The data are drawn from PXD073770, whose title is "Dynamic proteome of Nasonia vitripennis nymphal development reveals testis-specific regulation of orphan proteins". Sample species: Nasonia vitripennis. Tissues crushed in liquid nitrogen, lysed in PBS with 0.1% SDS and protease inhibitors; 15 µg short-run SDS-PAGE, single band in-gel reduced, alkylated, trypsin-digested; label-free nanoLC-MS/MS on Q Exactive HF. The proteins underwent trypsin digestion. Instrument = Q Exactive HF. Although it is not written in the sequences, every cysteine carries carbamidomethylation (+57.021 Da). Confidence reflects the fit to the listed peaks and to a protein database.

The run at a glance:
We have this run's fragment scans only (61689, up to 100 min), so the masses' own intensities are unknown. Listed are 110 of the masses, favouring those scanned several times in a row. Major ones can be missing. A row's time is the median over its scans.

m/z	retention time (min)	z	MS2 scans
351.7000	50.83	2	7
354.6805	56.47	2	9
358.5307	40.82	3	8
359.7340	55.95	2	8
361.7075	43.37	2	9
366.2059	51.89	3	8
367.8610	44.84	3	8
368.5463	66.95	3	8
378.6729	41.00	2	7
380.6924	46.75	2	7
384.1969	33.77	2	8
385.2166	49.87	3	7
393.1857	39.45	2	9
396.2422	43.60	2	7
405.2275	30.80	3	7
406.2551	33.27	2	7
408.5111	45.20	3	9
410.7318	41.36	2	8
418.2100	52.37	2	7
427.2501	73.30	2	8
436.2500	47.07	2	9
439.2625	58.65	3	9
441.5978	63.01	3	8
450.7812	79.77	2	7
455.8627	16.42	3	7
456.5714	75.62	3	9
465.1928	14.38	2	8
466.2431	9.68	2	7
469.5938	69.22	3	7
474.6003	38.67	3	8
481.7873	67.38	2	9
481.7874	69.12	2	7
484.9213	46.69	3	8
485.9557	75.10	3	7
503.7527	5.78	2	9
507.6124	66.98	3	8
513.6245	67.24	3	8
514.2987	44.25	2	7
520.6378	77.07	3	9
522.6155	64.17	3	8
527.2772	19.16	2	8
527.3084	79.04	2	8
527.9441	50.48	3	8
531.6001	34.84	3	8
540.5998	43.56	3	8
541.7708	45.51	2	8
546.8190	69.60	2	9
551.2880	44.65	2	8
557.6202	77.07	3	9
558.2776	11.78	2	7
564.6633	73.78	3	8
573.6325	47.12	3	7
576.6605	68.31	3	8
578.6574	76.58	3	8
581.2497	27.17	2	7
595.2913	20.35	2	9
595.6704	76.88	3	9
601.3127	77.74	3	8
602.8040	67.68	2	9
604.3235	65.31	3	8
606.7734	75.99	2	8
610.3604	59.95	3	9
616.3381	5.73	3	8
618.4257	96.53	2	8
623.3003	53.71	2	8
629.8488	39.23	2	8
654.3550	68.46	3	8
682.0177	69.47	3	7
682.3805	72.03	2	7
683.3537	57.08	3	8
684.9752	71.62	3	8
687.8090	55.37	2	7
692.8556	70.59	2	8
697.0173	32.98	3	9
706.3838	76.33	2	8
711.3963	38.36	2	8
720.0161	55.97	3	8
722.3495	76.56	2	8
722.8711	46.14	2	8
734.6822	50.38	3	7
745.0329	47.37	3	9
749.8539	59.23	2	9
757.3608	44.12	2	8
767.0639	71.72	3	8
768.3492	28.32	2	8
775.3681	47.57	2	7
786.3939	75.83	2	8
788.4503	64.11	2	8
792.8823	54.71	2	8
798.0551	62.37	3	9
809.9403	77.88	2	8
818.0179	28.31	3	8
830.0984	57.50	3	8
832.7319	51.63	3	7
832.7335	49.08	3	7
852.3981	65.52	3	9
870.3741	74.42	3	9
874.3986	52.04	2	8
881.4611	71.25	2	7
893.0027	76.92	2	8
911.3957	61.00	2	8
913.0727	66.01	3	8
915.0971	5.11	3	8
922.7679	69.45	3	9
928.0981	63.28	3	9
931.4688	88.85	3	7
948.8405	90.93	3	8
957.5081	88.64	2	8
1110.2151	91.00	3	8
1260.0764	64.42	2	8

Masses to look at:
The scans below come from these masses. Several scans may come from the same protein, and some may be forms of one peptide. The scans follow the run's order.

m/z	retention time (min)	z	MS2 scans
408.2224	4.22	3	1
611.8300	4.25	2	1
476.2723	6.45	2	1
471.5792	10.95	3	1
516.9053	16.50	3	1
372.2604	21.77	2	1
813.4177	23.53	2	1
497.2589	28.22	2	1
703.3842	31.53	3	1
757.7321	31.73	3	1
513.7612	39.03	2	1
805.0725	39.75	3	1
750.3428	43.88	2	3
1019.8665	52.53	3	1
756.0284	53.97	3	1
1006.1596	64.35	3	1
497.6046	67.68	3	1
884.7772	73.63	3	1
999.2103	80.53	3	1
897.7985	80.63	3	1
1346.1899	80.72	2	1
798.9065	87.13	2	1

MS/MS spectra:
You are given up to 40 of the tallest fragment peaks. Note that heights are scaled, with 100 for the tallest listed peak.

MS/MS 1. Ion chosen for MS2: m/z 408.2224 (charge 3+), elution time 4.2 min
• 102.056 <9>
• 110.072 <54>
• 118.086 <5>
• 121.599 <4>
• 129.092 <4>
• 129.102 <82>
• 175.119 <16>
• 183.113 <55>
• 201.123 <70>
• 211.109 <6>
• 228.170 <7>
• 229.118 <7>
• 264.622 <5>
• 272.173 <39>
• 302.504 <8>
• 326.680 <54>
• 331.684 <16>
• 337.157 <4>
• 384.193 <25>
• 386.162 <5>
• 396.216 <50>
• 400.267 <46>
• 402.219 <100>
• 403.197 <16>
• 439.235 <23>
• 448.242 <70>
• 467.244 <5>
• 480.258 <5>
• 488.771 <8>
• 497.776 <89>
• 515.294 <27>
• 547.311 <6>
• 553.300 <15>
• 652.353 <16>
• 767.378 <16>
Peak assignments: 402.219 (prec-H2O+++), 497.776 (y8++), 448.242 (y7++), 201.123 (a2), 110.072 (imm(H)), 326.680 (y5++), 400.267 (y3), 272.173 (y2), 515.294 (y4), 384.193 (y6++), 439.235 (y7-H2O++), 175.119 (y1), 652.353 (y5), 767.378 (y6), 403.197 (b7-H2O++), 553.300 (b5-H2O), 102.056 (a1), 488.771 (y8-H2O++), 228.170 (int. VK), 229.118 (b2), 211.109 (b2-H2O), 547.311 (y9++), 480.258 (int. VKDH), 467.244 (b8-H2O++)
Best match: EVVKDHDKPR, 99%
From: Actin-like protein 6A (100123635, A0A7M7J4L3)

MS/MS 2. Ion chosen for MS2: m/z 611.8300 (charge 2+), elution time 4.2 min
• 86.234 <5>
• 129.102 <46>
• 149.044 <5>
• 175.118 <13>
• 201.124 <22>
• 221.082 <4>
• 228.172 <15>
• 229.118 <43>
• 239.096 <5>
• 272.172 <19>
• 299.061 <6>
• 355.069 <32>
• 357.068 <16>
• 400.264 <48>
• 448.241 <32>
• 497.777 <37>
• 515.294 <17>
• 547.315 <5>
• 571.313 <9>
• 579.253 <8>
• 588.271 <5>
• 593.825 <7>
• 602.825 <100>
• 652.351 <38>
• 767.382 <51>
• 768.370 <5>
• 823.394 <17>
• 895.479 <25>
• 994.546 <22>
The same neutral mass as scan 1, at another charge and at about the same time. The peaks in common include that scan's y2, y3, y4, y5, y6, y7++, y8++ and y9++.
Peak assignments: 602.825 (prec-H2O++), 767.382 (y6), 400.264 (y3), 229.118 (b2), 652.351 (y5), 497.777 (y8++), 448.241 (y7++), 895.479 (y7), 994.546 (y8), 201.124 (a2), 272.172 (y2), 515.294 (y4), 823.394 (b7), 228.172 (int. VK), 175.118 (y1), 571.313 (b5), 547.315 (y9++)
Best match: EVVKDHDKPR, 99%
From: Actin-like protein 6A (100123635, A0A7M7J4L3)

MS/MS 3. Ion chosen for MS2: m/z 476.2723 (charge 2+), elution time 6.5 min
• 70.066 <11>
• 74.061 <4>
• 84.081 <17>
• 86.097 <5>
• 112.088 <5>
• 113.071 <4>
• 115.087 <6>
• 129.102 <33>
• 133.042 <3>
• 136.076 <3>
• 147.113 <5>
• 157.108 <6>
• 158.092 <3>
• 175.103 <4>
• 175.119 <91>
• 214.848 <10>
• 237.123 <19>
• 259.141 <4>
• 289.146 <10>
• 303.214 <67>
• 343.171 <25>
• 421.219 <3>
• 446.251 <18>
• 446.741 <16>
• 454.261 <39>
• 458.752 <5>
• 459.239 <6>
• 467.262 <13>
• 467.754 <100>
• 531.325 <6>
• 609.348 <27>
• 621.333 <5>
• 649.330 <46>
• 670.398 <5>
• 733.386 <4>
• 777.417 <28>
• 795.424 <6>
Peak assignments: none made
Best match: unassigned

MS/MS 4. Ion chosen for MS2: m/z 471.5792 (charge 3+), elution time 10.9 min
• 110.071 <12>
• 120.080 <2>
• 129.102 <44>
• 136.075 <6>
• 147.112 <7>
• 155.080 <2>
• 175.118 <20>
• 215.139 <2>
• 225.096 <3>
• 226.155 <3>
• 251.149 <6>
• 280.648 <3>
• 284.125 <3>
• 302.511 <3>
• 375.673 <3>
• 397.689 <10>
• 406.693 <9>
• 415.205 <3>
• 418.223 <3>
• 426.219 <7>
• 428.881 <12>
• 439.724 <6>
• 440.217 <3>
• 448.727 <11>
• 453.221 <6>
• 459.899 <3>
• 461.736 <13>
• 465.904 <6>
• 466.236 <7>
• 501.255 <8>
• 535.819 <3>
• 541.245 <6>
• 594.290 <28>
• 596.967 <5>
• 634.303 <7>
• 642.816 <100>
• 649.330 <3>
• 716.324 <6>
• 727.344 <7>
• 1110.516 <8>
Peak assignments: 642.816 (y11++), 594.290 (y10++), 175.118 (y1), 428.881 (y11+++), 501.255 (y8++), 634.303 (y11-NH3++), 466.236 (prec-NH3+++ M+1), 465.904 (prec-NH3+++), 280.648 (y4++), 418.223 (b8-H2O++), 284.125 (int. PGE), 226.155 (b2), 155.080 (int. PG)
Best match: KPGEIVNDRNDR, 90%
From: Protein DIS3 homolog (100114254, A0A7M7G3Q8)

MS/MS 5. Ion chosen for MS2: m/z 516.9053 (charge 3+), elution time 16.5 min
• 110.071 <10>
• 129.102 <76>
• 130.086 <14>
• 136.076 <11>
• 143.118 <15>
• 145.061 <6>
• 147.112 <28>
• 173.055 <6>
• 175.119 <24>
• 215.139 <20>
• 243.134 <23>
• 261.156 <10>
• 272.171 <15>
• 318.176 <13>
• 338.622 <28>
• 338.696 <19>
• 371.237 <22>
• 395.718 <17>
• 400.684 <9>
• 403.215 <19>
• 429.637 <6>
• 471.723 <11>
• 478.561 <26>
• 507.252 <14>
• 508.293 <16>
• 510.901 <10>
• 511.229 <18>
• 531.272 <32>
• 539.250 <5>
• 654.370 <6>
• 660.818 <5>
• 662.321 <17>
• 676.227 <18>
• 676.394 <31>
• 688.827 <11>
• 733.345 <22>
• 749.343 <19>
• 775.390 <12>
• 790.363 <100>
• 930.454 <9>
Peak assignments: 531.272 (y4), 478.561 (y13+++), 175.119 (y1), 403.215 (y3), 749.343 (y6), 511.229 (prec-NH3+++), 272.171 (y2), 688.827 (y12++), 510.901 (prec-H2O+++), 400.684 (b8++), 173.055 (b2), 145.061 (a2), 539.250 (y9++)
Best match: DGGNKRGDSMQMPR, 99%
From: Eukaryotic translation initiation factor 3 subunit G (100114043, A0A7M7G851)

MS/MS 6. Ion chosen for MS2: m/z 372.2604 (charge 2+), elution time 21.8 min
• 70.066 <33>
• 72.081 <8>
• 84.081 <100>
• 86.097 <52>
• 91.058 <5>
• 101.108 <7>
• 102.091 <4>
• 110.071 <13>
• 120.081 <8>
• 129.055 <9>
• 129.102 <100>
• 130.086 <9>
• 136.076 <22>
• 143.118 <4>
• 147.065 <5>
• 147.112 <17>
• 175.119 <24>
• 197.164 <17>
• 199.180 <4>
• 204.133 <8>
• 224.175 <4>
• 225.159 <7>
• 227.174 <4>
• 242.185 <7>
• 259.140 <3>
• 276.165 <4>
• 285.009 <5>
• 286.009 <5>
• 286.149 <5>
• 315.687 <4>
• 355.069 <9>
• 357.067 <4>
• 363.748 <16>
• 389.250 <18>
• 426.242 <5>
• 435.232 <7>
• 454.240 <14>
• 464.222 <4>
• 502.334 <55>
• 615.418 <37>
Peak assignments: 84.081 (imm(K-NH3)), 129.102 (y1-H2O), 502.334 (y5), 86.097 (imm(L/I)), 389.250 (y4), 147.112 (y1), 363.748 (prec-NH3++), 130.086 (y1-NH3), 204.133 (y2), 101.108 (imm(K)), 242.185 (b2), 225.159 (b2-NH3), 224.175 (b2-H2O)
Best match: LKIGKGK, 65%; another sequence or form, 35%

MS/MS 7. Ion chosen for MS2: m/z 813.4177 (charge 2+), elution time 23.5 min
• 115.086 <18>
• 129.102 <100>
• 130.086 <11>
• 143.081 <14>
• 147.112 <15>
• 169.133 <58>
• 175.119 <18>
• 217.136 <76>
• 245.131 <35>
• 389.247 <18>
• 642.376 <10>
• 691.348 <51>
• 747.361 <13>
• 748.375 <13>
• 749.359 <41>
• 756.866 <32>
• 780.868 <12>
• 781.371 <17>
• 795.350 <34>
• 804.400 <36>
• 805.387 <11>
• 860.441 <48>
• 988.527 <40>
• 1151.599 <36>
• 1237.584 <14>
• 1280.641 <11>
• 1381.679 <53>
Peak assignments: 129.102 (y1-H2O), 217.136 (a2), 1381.679 (y11), 691.348 (y11++), 860.441 (y7), 988.527 (y8), 1151.599 (y9), 804.400 (prec-H2O++), 245.131 (b2), 756.866 (y12++), 389.247 (y3), 147.112 (y1), 747.361 (y6), 1280.641 (y10), 130.086 (y1-NH3)
Best match: IMTEYKLNEDNKK, 99%
From: Eukaryotic translation initiation factor 3 subunit G (100114043, A0A7M7G851)

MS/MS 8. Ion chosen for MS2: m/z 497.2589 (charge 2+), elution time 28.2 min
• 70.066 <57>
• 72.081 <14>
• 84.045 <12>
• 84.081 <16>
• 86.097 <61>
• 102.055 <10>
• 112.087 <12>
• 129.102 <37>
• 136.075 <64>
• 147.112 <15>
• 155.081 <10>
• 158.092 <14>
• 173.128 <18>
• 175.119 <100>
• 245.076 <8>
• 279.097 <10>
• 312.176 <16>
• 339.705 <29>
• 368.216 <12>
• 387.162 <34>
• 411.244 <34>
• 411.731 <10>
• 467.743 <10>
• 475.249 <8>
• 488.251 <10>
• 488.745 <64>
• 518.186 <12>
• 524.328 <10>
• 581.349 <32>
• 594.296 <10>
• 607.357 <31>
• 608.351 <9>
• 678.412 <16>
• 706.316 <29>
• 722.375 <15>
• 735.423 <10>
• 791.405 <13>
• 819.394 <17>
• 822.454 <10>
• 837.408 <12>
Peak assignments: 175.119 (y1), 488.745 (prec-NH3++), 86.097 (imm(L/I)), 387.162 (b3), 607.357 (y5), 706.316 (b6), 819.394 (b7), 722.375 (y6), 158.092 (y1-NH3), 791.405 (a7), 837.408 (y7), 112.087 (imm(R-NH3)), 488.251 (prec-H2O++)
Best match: RDDFTAIR, 99%
From: Eukaryotic translation initiation factor 3 subunit G (100114043, A0A7M7G851)
Probably co-isolated: QEYDESGPGIVHR, charge 3, m/z 496.23; its peaks: 312.176 (y2), 411.244 (y3), 524.328 (y4), 581.349 (y5), 735.423 (y7), 822.454 (y8)

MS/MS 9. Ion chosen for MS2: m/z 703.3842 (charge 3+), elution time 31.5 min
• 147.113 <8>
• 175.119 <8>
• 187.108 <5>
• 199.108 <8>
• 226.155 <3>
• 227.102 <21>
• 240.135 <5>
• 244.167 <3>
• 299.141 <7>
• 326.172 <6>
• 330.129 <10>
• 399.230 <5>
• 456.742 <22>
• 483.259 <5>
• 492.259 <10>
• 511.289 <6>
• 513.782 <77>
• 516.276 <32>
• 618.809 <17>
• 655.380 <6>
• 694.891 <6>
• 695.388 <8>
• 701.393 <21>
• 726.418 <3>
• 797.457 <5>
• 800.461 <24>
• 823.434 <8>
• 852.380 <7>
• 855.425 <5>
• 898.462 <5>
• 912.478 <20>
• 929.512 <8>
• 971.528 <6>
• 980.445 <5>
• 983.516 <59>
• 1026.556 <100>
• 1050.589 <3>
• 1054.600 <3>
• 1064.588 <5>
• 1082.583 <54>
Peak assignments: 1026.556 (y10), 513.782 (y10++), 983.516 (b10), 1082.583 (b11), 516.276 (y5), 800.461 (y8), 456.742 (b9++), 701.393 (y7), 227.102 (int. PE), 912.478 (b9), 492.259 (b10++), 199.108 (int. PE-CO), 147.113 (y1), 929.512 (y9), 511.289 (int. PEVGK), 326.172 (int. VPE), 655.380 (b6), 797.457 (b8), 399.230 (b8++), 483.259 (b10-H2O++), 226.155 (b2), 726.418 (b7)
Best match: KPLTSQAADAVPEVGKPQGSK, 99%
From: Eukaryotic translation initiation factor 3 subunit G (100114043, A0A7M7G851)

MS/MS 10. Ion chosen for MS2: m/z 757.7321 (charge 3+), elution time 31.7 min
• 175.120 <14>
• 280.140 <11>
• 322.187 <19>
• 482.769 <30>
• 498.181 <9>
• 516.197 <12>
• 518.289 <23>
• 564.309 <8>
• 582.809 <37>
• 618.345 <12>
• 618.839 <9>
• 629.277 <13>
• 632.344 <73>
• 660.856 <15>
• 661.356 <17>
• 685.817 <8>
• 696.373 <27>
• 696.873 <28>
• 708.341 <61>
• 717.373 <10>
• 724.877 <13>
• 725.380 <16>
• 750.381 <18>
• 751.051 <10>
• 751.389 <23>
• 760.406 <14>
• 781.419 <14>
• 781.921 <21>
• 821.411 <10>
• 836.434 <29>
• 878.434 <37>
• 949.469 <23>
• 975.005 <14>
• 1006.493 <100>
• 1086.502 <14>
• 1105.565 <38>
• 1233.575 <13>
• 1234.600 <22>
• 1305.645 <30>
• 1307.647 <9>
Peak assignments: none made
Best match: unknown

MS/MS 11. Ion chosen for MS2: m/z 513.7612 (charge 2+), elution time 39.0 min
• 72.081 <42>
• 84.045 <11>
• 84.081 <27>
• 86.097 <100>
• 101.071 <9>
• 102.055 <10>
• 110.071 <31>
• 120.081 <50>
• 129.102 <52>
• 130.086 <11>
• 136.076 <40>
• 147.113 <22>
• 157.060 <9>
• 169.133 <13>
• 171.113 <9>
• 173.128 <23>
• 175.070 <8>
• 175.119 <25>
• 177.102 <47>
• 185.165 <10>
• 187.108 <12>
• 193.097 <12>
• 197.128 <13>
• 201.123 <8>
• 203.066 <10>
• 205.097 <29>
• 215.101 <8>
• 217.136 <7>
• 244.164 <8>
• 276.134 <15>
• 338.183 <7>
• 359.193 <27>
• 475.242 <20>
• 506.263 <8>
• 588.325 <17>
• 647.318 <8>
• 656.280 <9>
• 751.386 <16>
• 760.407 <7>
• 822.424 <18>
Peak assignments: 86.097 (imm(L/I)), 120.081 (imm(F)), 177.102 (a2), 136.076 (imm(Y)), 110.071 (imm(H)), 205.097 (b2), 175.119 (y1), 475.242 (y3), 822.424 (y6), 588.325 (y4), 751.386 (y5), 276.134 (b3), 338.183 (y2)
Best match: GFAYIHYR, 99%
From: Eukaryotic translation initiation factor 3 subunit G (100114043, A0A7M7G851)

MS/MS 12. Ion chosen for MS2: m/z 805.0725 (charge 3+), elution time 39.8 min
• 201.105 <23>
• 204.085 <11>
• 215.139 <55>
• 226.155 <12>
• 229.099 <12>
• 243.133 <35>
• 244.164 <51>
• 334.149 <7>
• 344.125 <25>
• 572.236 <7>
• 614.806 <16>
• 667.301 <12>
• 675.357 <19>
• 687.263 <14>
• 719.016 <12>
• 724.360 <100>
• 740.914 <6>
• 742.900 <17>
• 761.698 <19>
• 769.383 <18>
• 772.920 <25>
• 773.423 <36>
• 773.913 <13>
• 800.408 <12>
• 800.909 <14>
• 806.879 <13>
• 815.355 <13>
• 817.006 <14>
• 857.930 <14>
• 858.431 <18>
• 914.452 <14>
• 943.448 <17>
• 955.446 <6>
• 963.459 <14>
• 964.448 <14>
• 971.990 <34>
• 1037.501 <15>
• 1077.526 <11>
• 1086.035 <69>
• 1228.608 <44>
Peak assignments: 1086.035 (y19++), 215.139 (a2), 244.164 (y2), 1228.608 (y11), 243.133 (b2), 971.990 (y17++), 344.125 (int. PMD), 201.105 (int. PM-CO), 675.357 (y6), 858.431 (y15++ M+1), 742.900 (y13++), 614.806 (y11++), 1037.501 (y18++), 914.452 (y16++), 857.930 (y15++), 963.459 (y17-NH3++), 800.909 (y14++ M+1), 687.263 (int. PMDIDD), 226.155 (y2-H2O), 800.408 (y14++), 229.099 (int. PM), 1077.526 (y19-NH3++), 572.236 (int. PMDID)
Best match: IEPMDIDDKKPDNNITQTTPK, 90%
From: Actin-like protein 6A (100123635, A0A7M7J4L3)

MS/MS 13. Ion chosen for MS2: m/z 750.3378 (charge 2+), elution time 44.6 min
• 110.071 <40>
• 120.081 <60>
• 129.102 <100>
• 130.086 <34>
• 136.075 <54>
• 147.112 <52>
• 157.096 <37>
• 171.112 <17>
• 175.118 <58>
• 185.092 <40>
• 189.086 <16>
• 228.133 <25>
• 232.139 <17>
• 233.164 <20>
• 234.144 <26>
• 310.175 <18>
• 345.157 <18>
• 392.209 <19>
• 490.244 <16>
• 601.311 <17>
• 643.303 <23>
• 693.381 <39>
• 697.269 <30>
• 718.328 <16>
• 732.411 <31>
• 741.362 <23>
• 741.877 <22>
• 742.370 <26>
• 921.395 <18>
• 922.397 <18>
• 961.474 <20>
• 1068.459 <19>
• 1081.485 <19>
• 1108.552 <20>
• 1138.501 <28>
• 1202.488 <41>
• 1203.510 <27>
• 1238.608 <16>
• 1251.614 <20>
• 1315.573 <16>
Peak assignments: 175.118 (y1), 136.075 (imm(Y)), 1202.488 (y10), 185.092 (b2), 157.096 (a2), 697.269 (y5), 228.133 (int. LGG), 718.328 (prec-CH4SO++), 1315.573 (y11)
Best match: SPLGGDYISM[+15.9949]QCR, 90%
From: Actin-like protein 6A (100123635, A0A7M7J4L3)

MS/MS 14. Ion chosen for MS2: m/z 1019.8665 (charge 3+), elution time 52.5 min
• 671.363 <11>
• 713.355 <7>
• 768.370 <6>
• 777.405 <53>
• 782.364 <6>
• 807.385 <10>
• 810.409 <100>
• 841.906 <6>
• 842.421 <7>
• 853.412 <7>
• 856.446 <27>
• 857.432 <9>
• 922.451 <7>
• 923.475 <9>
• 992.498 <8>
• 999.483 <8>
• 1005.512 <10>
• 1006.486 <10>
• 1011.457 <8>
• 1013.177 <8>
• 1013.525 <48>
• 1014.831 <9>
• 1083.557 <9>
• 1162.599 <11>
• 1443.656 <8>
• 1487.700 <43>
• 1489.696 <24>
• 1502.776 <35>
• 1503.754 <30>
Peak assignments: none made
Best match: no peptide assigned

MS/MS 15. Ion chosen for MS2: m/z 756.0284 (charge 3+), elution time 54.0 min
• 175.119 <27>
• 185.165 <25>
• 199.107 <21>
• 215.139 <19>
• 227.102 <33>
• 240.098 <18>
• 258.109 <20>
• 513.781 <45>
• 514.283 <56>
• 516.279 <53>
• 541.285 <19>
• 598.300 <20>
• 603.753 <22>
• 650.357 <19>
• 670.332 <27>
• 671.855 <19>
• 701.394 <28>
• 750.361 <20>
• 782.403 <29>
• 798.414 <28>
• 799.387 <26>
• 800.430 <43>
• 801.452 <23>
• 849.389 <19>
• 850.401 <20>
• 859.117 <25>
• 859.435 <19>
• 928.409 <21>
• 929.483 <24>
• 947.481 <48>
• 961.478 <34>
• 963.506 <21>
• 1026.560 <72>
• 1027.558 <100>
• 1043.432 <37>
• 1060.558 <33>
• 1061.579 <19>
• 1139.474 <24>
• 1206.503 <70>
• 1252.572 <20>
Peak assignments: 1206.503 (y9), 947.481 (b9), 1043.432 (y8), 1060.558 (b10), 782.403 (b8-H2O), 670.332 (y5), 175.119 (y1), 929.483 (b9-H2O), 603.753 (y9++), 928.409 (y7), 750.361 (prec-NH3+++), 541.285 (y4)
Best match: KGETSPVTFIYDEEEHTQR, 90%
From: Protein DIS3 homolog (100114254, A0A7M7G3Q8)

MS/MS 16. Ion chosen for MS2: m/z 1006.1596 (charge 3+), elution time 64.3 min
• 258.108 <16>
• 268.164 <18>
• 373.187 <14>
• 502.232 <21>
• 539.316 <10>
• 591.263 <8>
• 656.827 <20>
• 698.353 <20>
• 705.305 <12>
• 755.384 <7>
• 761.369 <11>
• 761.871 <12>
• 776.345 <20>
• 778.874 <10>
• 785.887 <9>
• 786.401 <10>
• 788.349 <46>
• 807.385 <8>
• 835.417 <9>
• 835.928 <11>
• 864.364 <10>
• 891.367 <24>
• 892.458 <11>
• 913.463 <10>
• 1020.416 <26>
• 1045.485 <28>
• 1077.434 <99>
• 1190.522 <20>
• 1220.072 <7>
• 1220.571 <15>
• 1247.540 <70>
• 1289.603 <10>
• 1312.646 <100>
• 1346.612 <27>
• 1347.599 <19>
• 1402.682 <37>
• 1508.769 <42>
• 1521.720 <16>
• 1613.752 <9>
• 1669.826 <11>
Peak assignments: 1077.434 (y10), 1247.540 (y12), 1402.682 (b13), 1346.612 (y13), 1020.416 (y9), 891.367 (y8), 502.232 (b5-NH3), 776.345 (y7), 1190.522 (y11), 268.164 (int. PAV), 258.108 (int. QE), 373.187 (b4-H2O), 705.305 (y6), 1669.826 (b16), 539.316 (int. PKAEI), 864.364 (b8), 913.463 (b18++), 1289.603 (b12), 835.417 (b16++), 1613.752 (y16), 785.887 (b15++), 591.263 (y5), 807.385 (y16++)
Best match: VGYAQEDTPKAEIPAVVGIGEDANCNAAR via the M+1 peak, 90%
From: Actin-like protein 6A (100123635, A0A7M7J4L3)

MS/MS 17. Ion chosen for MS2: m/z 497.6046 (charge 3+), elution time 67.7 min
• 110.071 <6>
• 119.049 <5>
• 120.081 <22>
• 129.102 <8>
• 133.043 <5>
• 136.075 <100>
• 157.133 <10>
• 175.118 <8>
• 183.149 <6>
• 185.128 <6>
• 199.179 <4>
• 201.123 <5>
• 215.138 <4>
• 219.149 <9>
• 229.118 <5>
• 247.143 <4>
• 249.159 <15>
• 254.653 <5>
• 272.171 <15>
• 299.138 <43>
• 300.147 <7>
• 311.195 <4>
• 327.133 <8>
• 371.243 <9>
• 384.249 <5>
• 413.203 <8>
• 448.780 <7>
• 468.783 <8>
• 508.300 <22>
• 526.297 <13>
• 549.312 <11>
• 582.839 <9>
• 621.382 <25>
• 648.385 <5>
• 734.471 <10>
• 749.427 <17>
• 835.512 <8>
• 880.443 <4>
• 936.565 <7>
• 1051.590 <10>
Peak assignments: 136.075 (imm(Y)), 299.138 (a2), 621.382 (y5), 508.300 (y4), 272.171 (y2), 526.297 (y9++), 734.471 (y6), 1051.590 (y9), 582.839 (y10++), 371.243 (y3), 835.512 (y7), 175.118 (y1), 327.133 (b2), 468.783 (y8++), 936.565 (y8), 110.071 (imm(H)), 229.118 (int. ID), 201.123 (int. ID-CO), 254.653 (y4++), 215.138 (int. TI), 311.195 (y5++)
Best match: YYIDTTILHVPR, 99%
From: Actin-like protein 6A (100123635, A0A7M7J4L3)

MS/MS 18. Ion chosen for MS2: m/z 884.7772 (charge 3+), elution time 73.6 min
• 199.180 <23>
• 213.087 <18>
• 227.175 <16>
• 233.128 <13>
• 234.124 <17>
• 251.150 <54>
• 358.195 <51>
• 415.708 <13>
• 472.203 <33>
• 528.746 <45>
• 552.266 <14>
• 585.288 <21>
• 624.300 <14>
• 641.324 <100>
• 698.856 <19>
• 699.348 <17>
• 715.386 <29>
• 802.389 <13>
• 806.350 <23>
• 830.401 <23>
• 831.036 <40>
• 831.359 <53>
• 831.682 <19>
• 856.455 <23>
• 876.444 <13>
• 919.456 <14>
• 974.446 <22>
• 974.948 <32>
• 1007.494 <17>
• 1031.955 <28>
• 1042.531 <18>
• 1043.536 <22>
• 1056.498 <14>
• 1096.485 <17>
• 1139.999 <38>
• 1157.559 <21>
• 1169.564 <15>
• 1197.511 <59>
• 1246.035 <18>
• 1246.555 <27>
Peak assignments: 641.324 (y6), 251.150 (b2), 528.746 (b9++), 472.203 (b8++), 806.350 (b7), 856.455 (y8), 1043.536 (y9 M+1), 585.288 (b10++), 1157.559 (y10), 698.856 (b12++), 1042.531 (y9), 1169.564 (b10), 1056.498 (b9), 624.300 (y6-NH3)
Best match: LHGYGYDHLILNVDWSKPPVQSN, 90%
From: Eukaryotic translation initiation factor 3 subunit G (100114043, A0A7M7G851)

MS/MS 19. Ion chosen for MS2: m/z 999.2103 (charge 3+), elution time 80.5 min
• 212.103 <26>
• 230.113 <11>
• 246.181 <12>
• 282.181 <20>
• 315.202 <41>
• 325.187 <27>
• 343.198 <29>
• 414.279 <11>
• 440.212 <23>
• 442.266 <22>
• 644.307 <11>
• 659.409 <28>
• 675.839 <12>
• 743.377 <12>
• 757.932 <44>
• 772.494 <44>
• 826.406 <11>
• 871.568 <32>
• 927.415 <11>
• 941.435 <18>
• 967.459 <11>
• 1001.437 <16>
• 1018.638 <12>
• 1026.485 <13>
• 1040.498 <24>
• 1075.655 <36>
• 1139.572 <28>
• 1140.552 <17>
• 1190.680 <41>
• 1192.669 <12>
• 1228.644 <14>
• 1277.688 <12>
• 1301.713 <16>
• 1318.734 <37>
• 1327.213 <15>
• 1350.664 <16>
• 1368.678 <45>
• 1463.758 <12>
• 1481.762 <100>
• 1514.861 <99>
Peak assignments: 1481.762 (b16), 1514.861 (y14), 1368.678 (b15), 757.932 (y14++), 772.494 (y7), 315.202 (a4), 1190.680 (y11), 1318.734 (y12), 1075.655 (y10), 871.568 (y8), 343.198 (b4), 659.409 (y6), 325.187 (b4-H2O), 212.103 (b3-H2O), 440.212 (int. PVQD), 442.266 (b5), 282.181 (int. AIP), 1350.664 (b15-H2O), 1301.713 (y12-NH3), 1327.213 (y26++), 1277.688 (y25++), 246.181 (y2), 1018.638 (y9), 675.839 (b15-H2O++), 1463.758 (b16-H2O), 644.307 (int. PVQDGF), 230.113 (b3)
Best match: ATGIVVDSGATHTSAIPVQDGFVLTQAIVK, 90%
From: Actin-like protein 6A (100123635, A0A7M7J4L3)

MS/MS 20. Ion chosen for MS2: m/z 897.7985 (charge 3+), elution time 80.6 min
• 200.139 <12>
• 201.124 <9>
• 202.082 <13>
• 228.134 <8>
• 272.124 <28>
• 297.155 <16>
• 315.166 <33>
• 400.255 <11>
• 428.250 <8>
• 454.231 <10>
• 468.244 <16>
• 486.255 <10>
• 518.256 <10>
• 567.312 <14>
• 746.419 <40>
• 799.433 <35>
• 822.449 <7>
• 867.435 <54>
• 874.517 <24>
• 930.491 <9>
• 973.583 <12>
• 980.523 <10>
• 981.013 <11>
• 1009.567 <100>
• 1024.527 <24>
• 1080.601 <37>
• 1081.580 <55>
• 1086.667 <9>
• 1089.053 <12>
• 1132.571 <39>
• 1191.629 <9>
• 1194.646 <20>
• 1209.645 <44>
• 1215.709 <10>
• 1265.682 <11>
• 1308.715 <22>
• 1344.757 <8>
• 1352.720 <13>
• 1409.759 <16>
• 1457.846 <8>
Peak assignments: 746.419 (y7), 1132.571 (y21++), 315.166 (b3), 1024.527 (y19++), 874.517 (y8), 297.155 (b3-H2O), 1089.053 (y20++), 973.583 (y9), 981.013 (y18++), 400.255 (a4), 1215.709 (y11), 930.491 (y17++), 201.124 (b2), 1086.667 (y10), 1344.757 (y12), 228.134 (int. GAV), 428.250 (b4), 1457.846 (y13), 822.449 (y15++)
Best match: ISNLSESTTDADLEELVKPFGAVQK, 99%
From: Eukaryotic translation initiation factor 3 subunit G (100114043, A0A7M7G851)

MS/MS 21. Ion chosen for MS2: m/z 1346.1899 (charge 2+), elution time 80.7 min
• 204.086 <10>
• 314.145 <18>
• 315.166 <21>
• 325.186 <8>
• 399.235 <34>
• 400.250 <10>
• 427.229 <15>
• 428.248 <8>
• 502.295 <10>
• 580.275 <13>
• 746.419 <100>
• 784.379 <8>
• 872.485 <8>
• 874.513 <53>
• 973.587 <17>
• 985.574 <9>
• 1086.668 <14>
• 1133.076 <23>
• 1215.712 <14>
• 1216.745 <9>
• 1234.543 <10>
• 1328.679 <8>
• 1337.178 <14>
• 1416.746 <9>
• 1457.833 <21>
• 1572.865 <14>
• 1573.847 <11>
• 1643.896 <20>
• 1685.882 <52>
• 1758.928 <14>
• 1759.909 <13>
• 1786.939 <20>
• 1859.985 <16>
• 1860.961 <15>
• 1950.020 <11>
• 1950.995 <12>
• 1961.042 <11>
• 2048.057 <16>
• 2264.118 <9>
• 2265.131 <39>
The same neutral mass as scan 20, at another charge and at about the same time. The peaks in common include that scan's b3, b4, y7, y8, y9, y10, y11 and y13.
Peak assignments: 746.419 (y7), 874.513 (y8), 1457.833 (y13), 315.166 (b3), 1643.896 (y15), 973.587 (y9), 2048.057 (y19), 1859.985 (y17), 1337.178 (prec-H2O++), 1572.865 (y14), 1758.928 (y16), 1215.712 (y11), 1086.668 (y10), 1961.042 (y18), 1234.543 (b12), 502.295 (y5), 2264.118 (y21), 428.248 (b4)
Best match: ISNLSESTTDADLEELVKPFGAVQK, 99%
From: Eukaryotic translation initiation factor 3 subunit G (100114043, A0A7M7G851)

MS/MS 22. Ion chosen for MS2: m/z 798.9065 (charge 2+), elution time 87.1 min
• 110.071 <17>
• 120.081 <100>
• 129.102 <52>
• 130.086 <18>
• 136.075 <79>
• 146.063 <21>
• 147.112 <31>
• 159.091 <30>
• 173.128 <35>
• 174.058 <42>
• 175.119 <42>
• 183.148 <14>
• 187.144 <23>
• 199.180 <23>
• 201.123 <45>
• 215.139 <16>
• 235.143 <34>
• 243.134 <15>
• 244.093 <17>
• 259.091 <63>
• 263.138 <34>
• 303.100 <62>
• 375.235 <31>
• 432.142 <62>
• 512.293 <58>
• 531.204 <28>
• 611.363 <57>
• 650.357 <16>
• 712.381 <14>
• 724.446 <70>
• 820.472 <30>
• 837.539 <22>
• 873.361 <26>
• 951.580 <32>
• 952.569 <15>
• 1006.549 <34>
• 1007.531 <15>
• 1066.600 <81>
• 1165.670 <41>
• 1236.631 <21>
Peak assignments: 1066.600 (y9), 724.446 (y6), 259.091 (int. EE), 303.100 (b2), 432.142 (b3), 512.293 (y4), 611.363 (y5), 201.123 (int. SL), 175.119 (y1), 174.058 (b1), 1165.670 (y10), 173.128 (int. SL-CO), 951.580 (y8), 375.235 (y3), 873.361 (b7), 146.063 (a1), 110.071 (imm(H)), 712.381 (y12++)
Best match: [+42.0106]-MEEVDNIIVHSLR, 99%
From: Coiled-coil domain-containing protein 22 homolog (100117366, A0A7M7G2S4)
Probably co-isolated: YVVTEWGIASLFGR, charge 2, m/z 799.42; its peaks: 263.138 (b2), 650.357 (y6), 820.472 (y8), 1006.549 (y9), 1236.631 (y11)

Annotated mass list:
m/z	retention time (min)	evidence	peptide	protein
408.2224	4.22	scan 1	EVVKDHDKPR	Actin-like protein 6A (A0A7M7J4L3)
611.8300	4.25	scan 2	EVVKDHDKPR	Actin-like protein 6A (A0A7M7J4L3)
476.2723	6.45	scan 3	unknown	-
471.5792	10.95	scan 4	KPGEIVNDRNDR	Protein DIS3 homolog (A0A7M7G3Q8)
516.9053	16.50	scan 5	DGGNKRGDSMQMPR	Eukaryotic translation initiation factor 3 subunit G (A0A7M7G851)
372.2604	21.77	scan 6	LKIGKGK (uncertain)	-
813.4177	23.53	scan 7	IMTEYKLNEDNKK	Eukaryotic translation initiation factor 3 subunit G (A0A7M7G851)
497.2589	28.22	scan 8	RDDFTAIR	Eukaryotic translation initiation factor 3 subunit G (A0A7M7G851)
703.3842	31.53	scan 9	KPLTSQAADAVPEVGKPQGSK	Eukaryotic translation initiation factor 3 subunit G (A0A7M7G851)
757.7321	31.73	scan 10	unknown	-
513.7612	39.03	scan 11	GFAYIHYR	Eukaryotic translation initiation factor 3 subunit G (A0A7M7G851)
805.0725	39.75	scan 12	IEPMDIDDKKPDNNITQTTPK	Actin-like protein 6A (A0A7M7J4L3)
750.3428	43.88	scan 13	SPLGGDYISM[+15.9949]QCR	Actin-like protein 6A (A0A7M7J4L3)
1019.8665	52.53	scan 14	unknown	-
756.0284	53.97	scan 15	KGETSPVTFIYDEEEHTQR	Protein DIS3 homolog (A0A7M7G3Q8)
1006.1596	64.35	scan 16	VGYAQEDTPKAEIPAVVGIGEDANCNAAR via the M+1 peak	Actin-like protein 6A (A0A7M7J4L3)
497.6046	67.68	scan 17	YYIDTTILHVPR	Actin-like protein 6A (A0A7M7J4L3)
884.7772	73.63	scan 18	LHGYGYDHLILNVDWSKPPVQSN	Eukaryotic translation initiation factor 3 subunit G (A0A7M7G851)
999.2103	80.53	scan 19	ATGIVVDSGATHTSAIPVQDGFVLTQAIVK	Actin-like protein 6A (A0A7M7J4L3)
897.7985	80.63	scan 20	ISNLSESTTDADLEELVKPFGAVQK	Eukaryotic translation initiation factor 3 subunit G (A0A7M7G851)
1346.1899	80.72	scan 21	ISNLSESTTDADLEELVKPFGAVQK	Eukaryotic translation initiation factor 3 subunit G (A0A7M7G851)
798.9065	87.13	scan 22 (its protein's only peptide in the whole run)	[+42.0106]-MEEVDNIIVHSLR	Coiled-coil domain-containing protein 22 homolog (A0A7M7G2S4) (rests on one peptide)

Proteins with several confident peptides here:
- Scans 1, 2, 12, 13, 16, 17 and 19: 6 peptides of Actin-like protein 6A (100123635, A0A7M7J4L3). These scans cover residues 25-86, 172-214 and 234-243 of its 439 residues.
- Scans 4 and 15: 2 peptides of Protein DIS3 homolog (100114254, A0A7M7G3Q8). These scans cover residues 136-147 and 873-891 of its 985 residues.
- Scans 5, 7, 8, 9, 11, 18, 20 and 21: 7 peptides of Eukaryotic translation initiation factor 3 subunit G (100114043, A0A7M7G851). These scans cover residues 36-48, 156-176, 184-230, 244-251 and 263-285 of its 285 residues.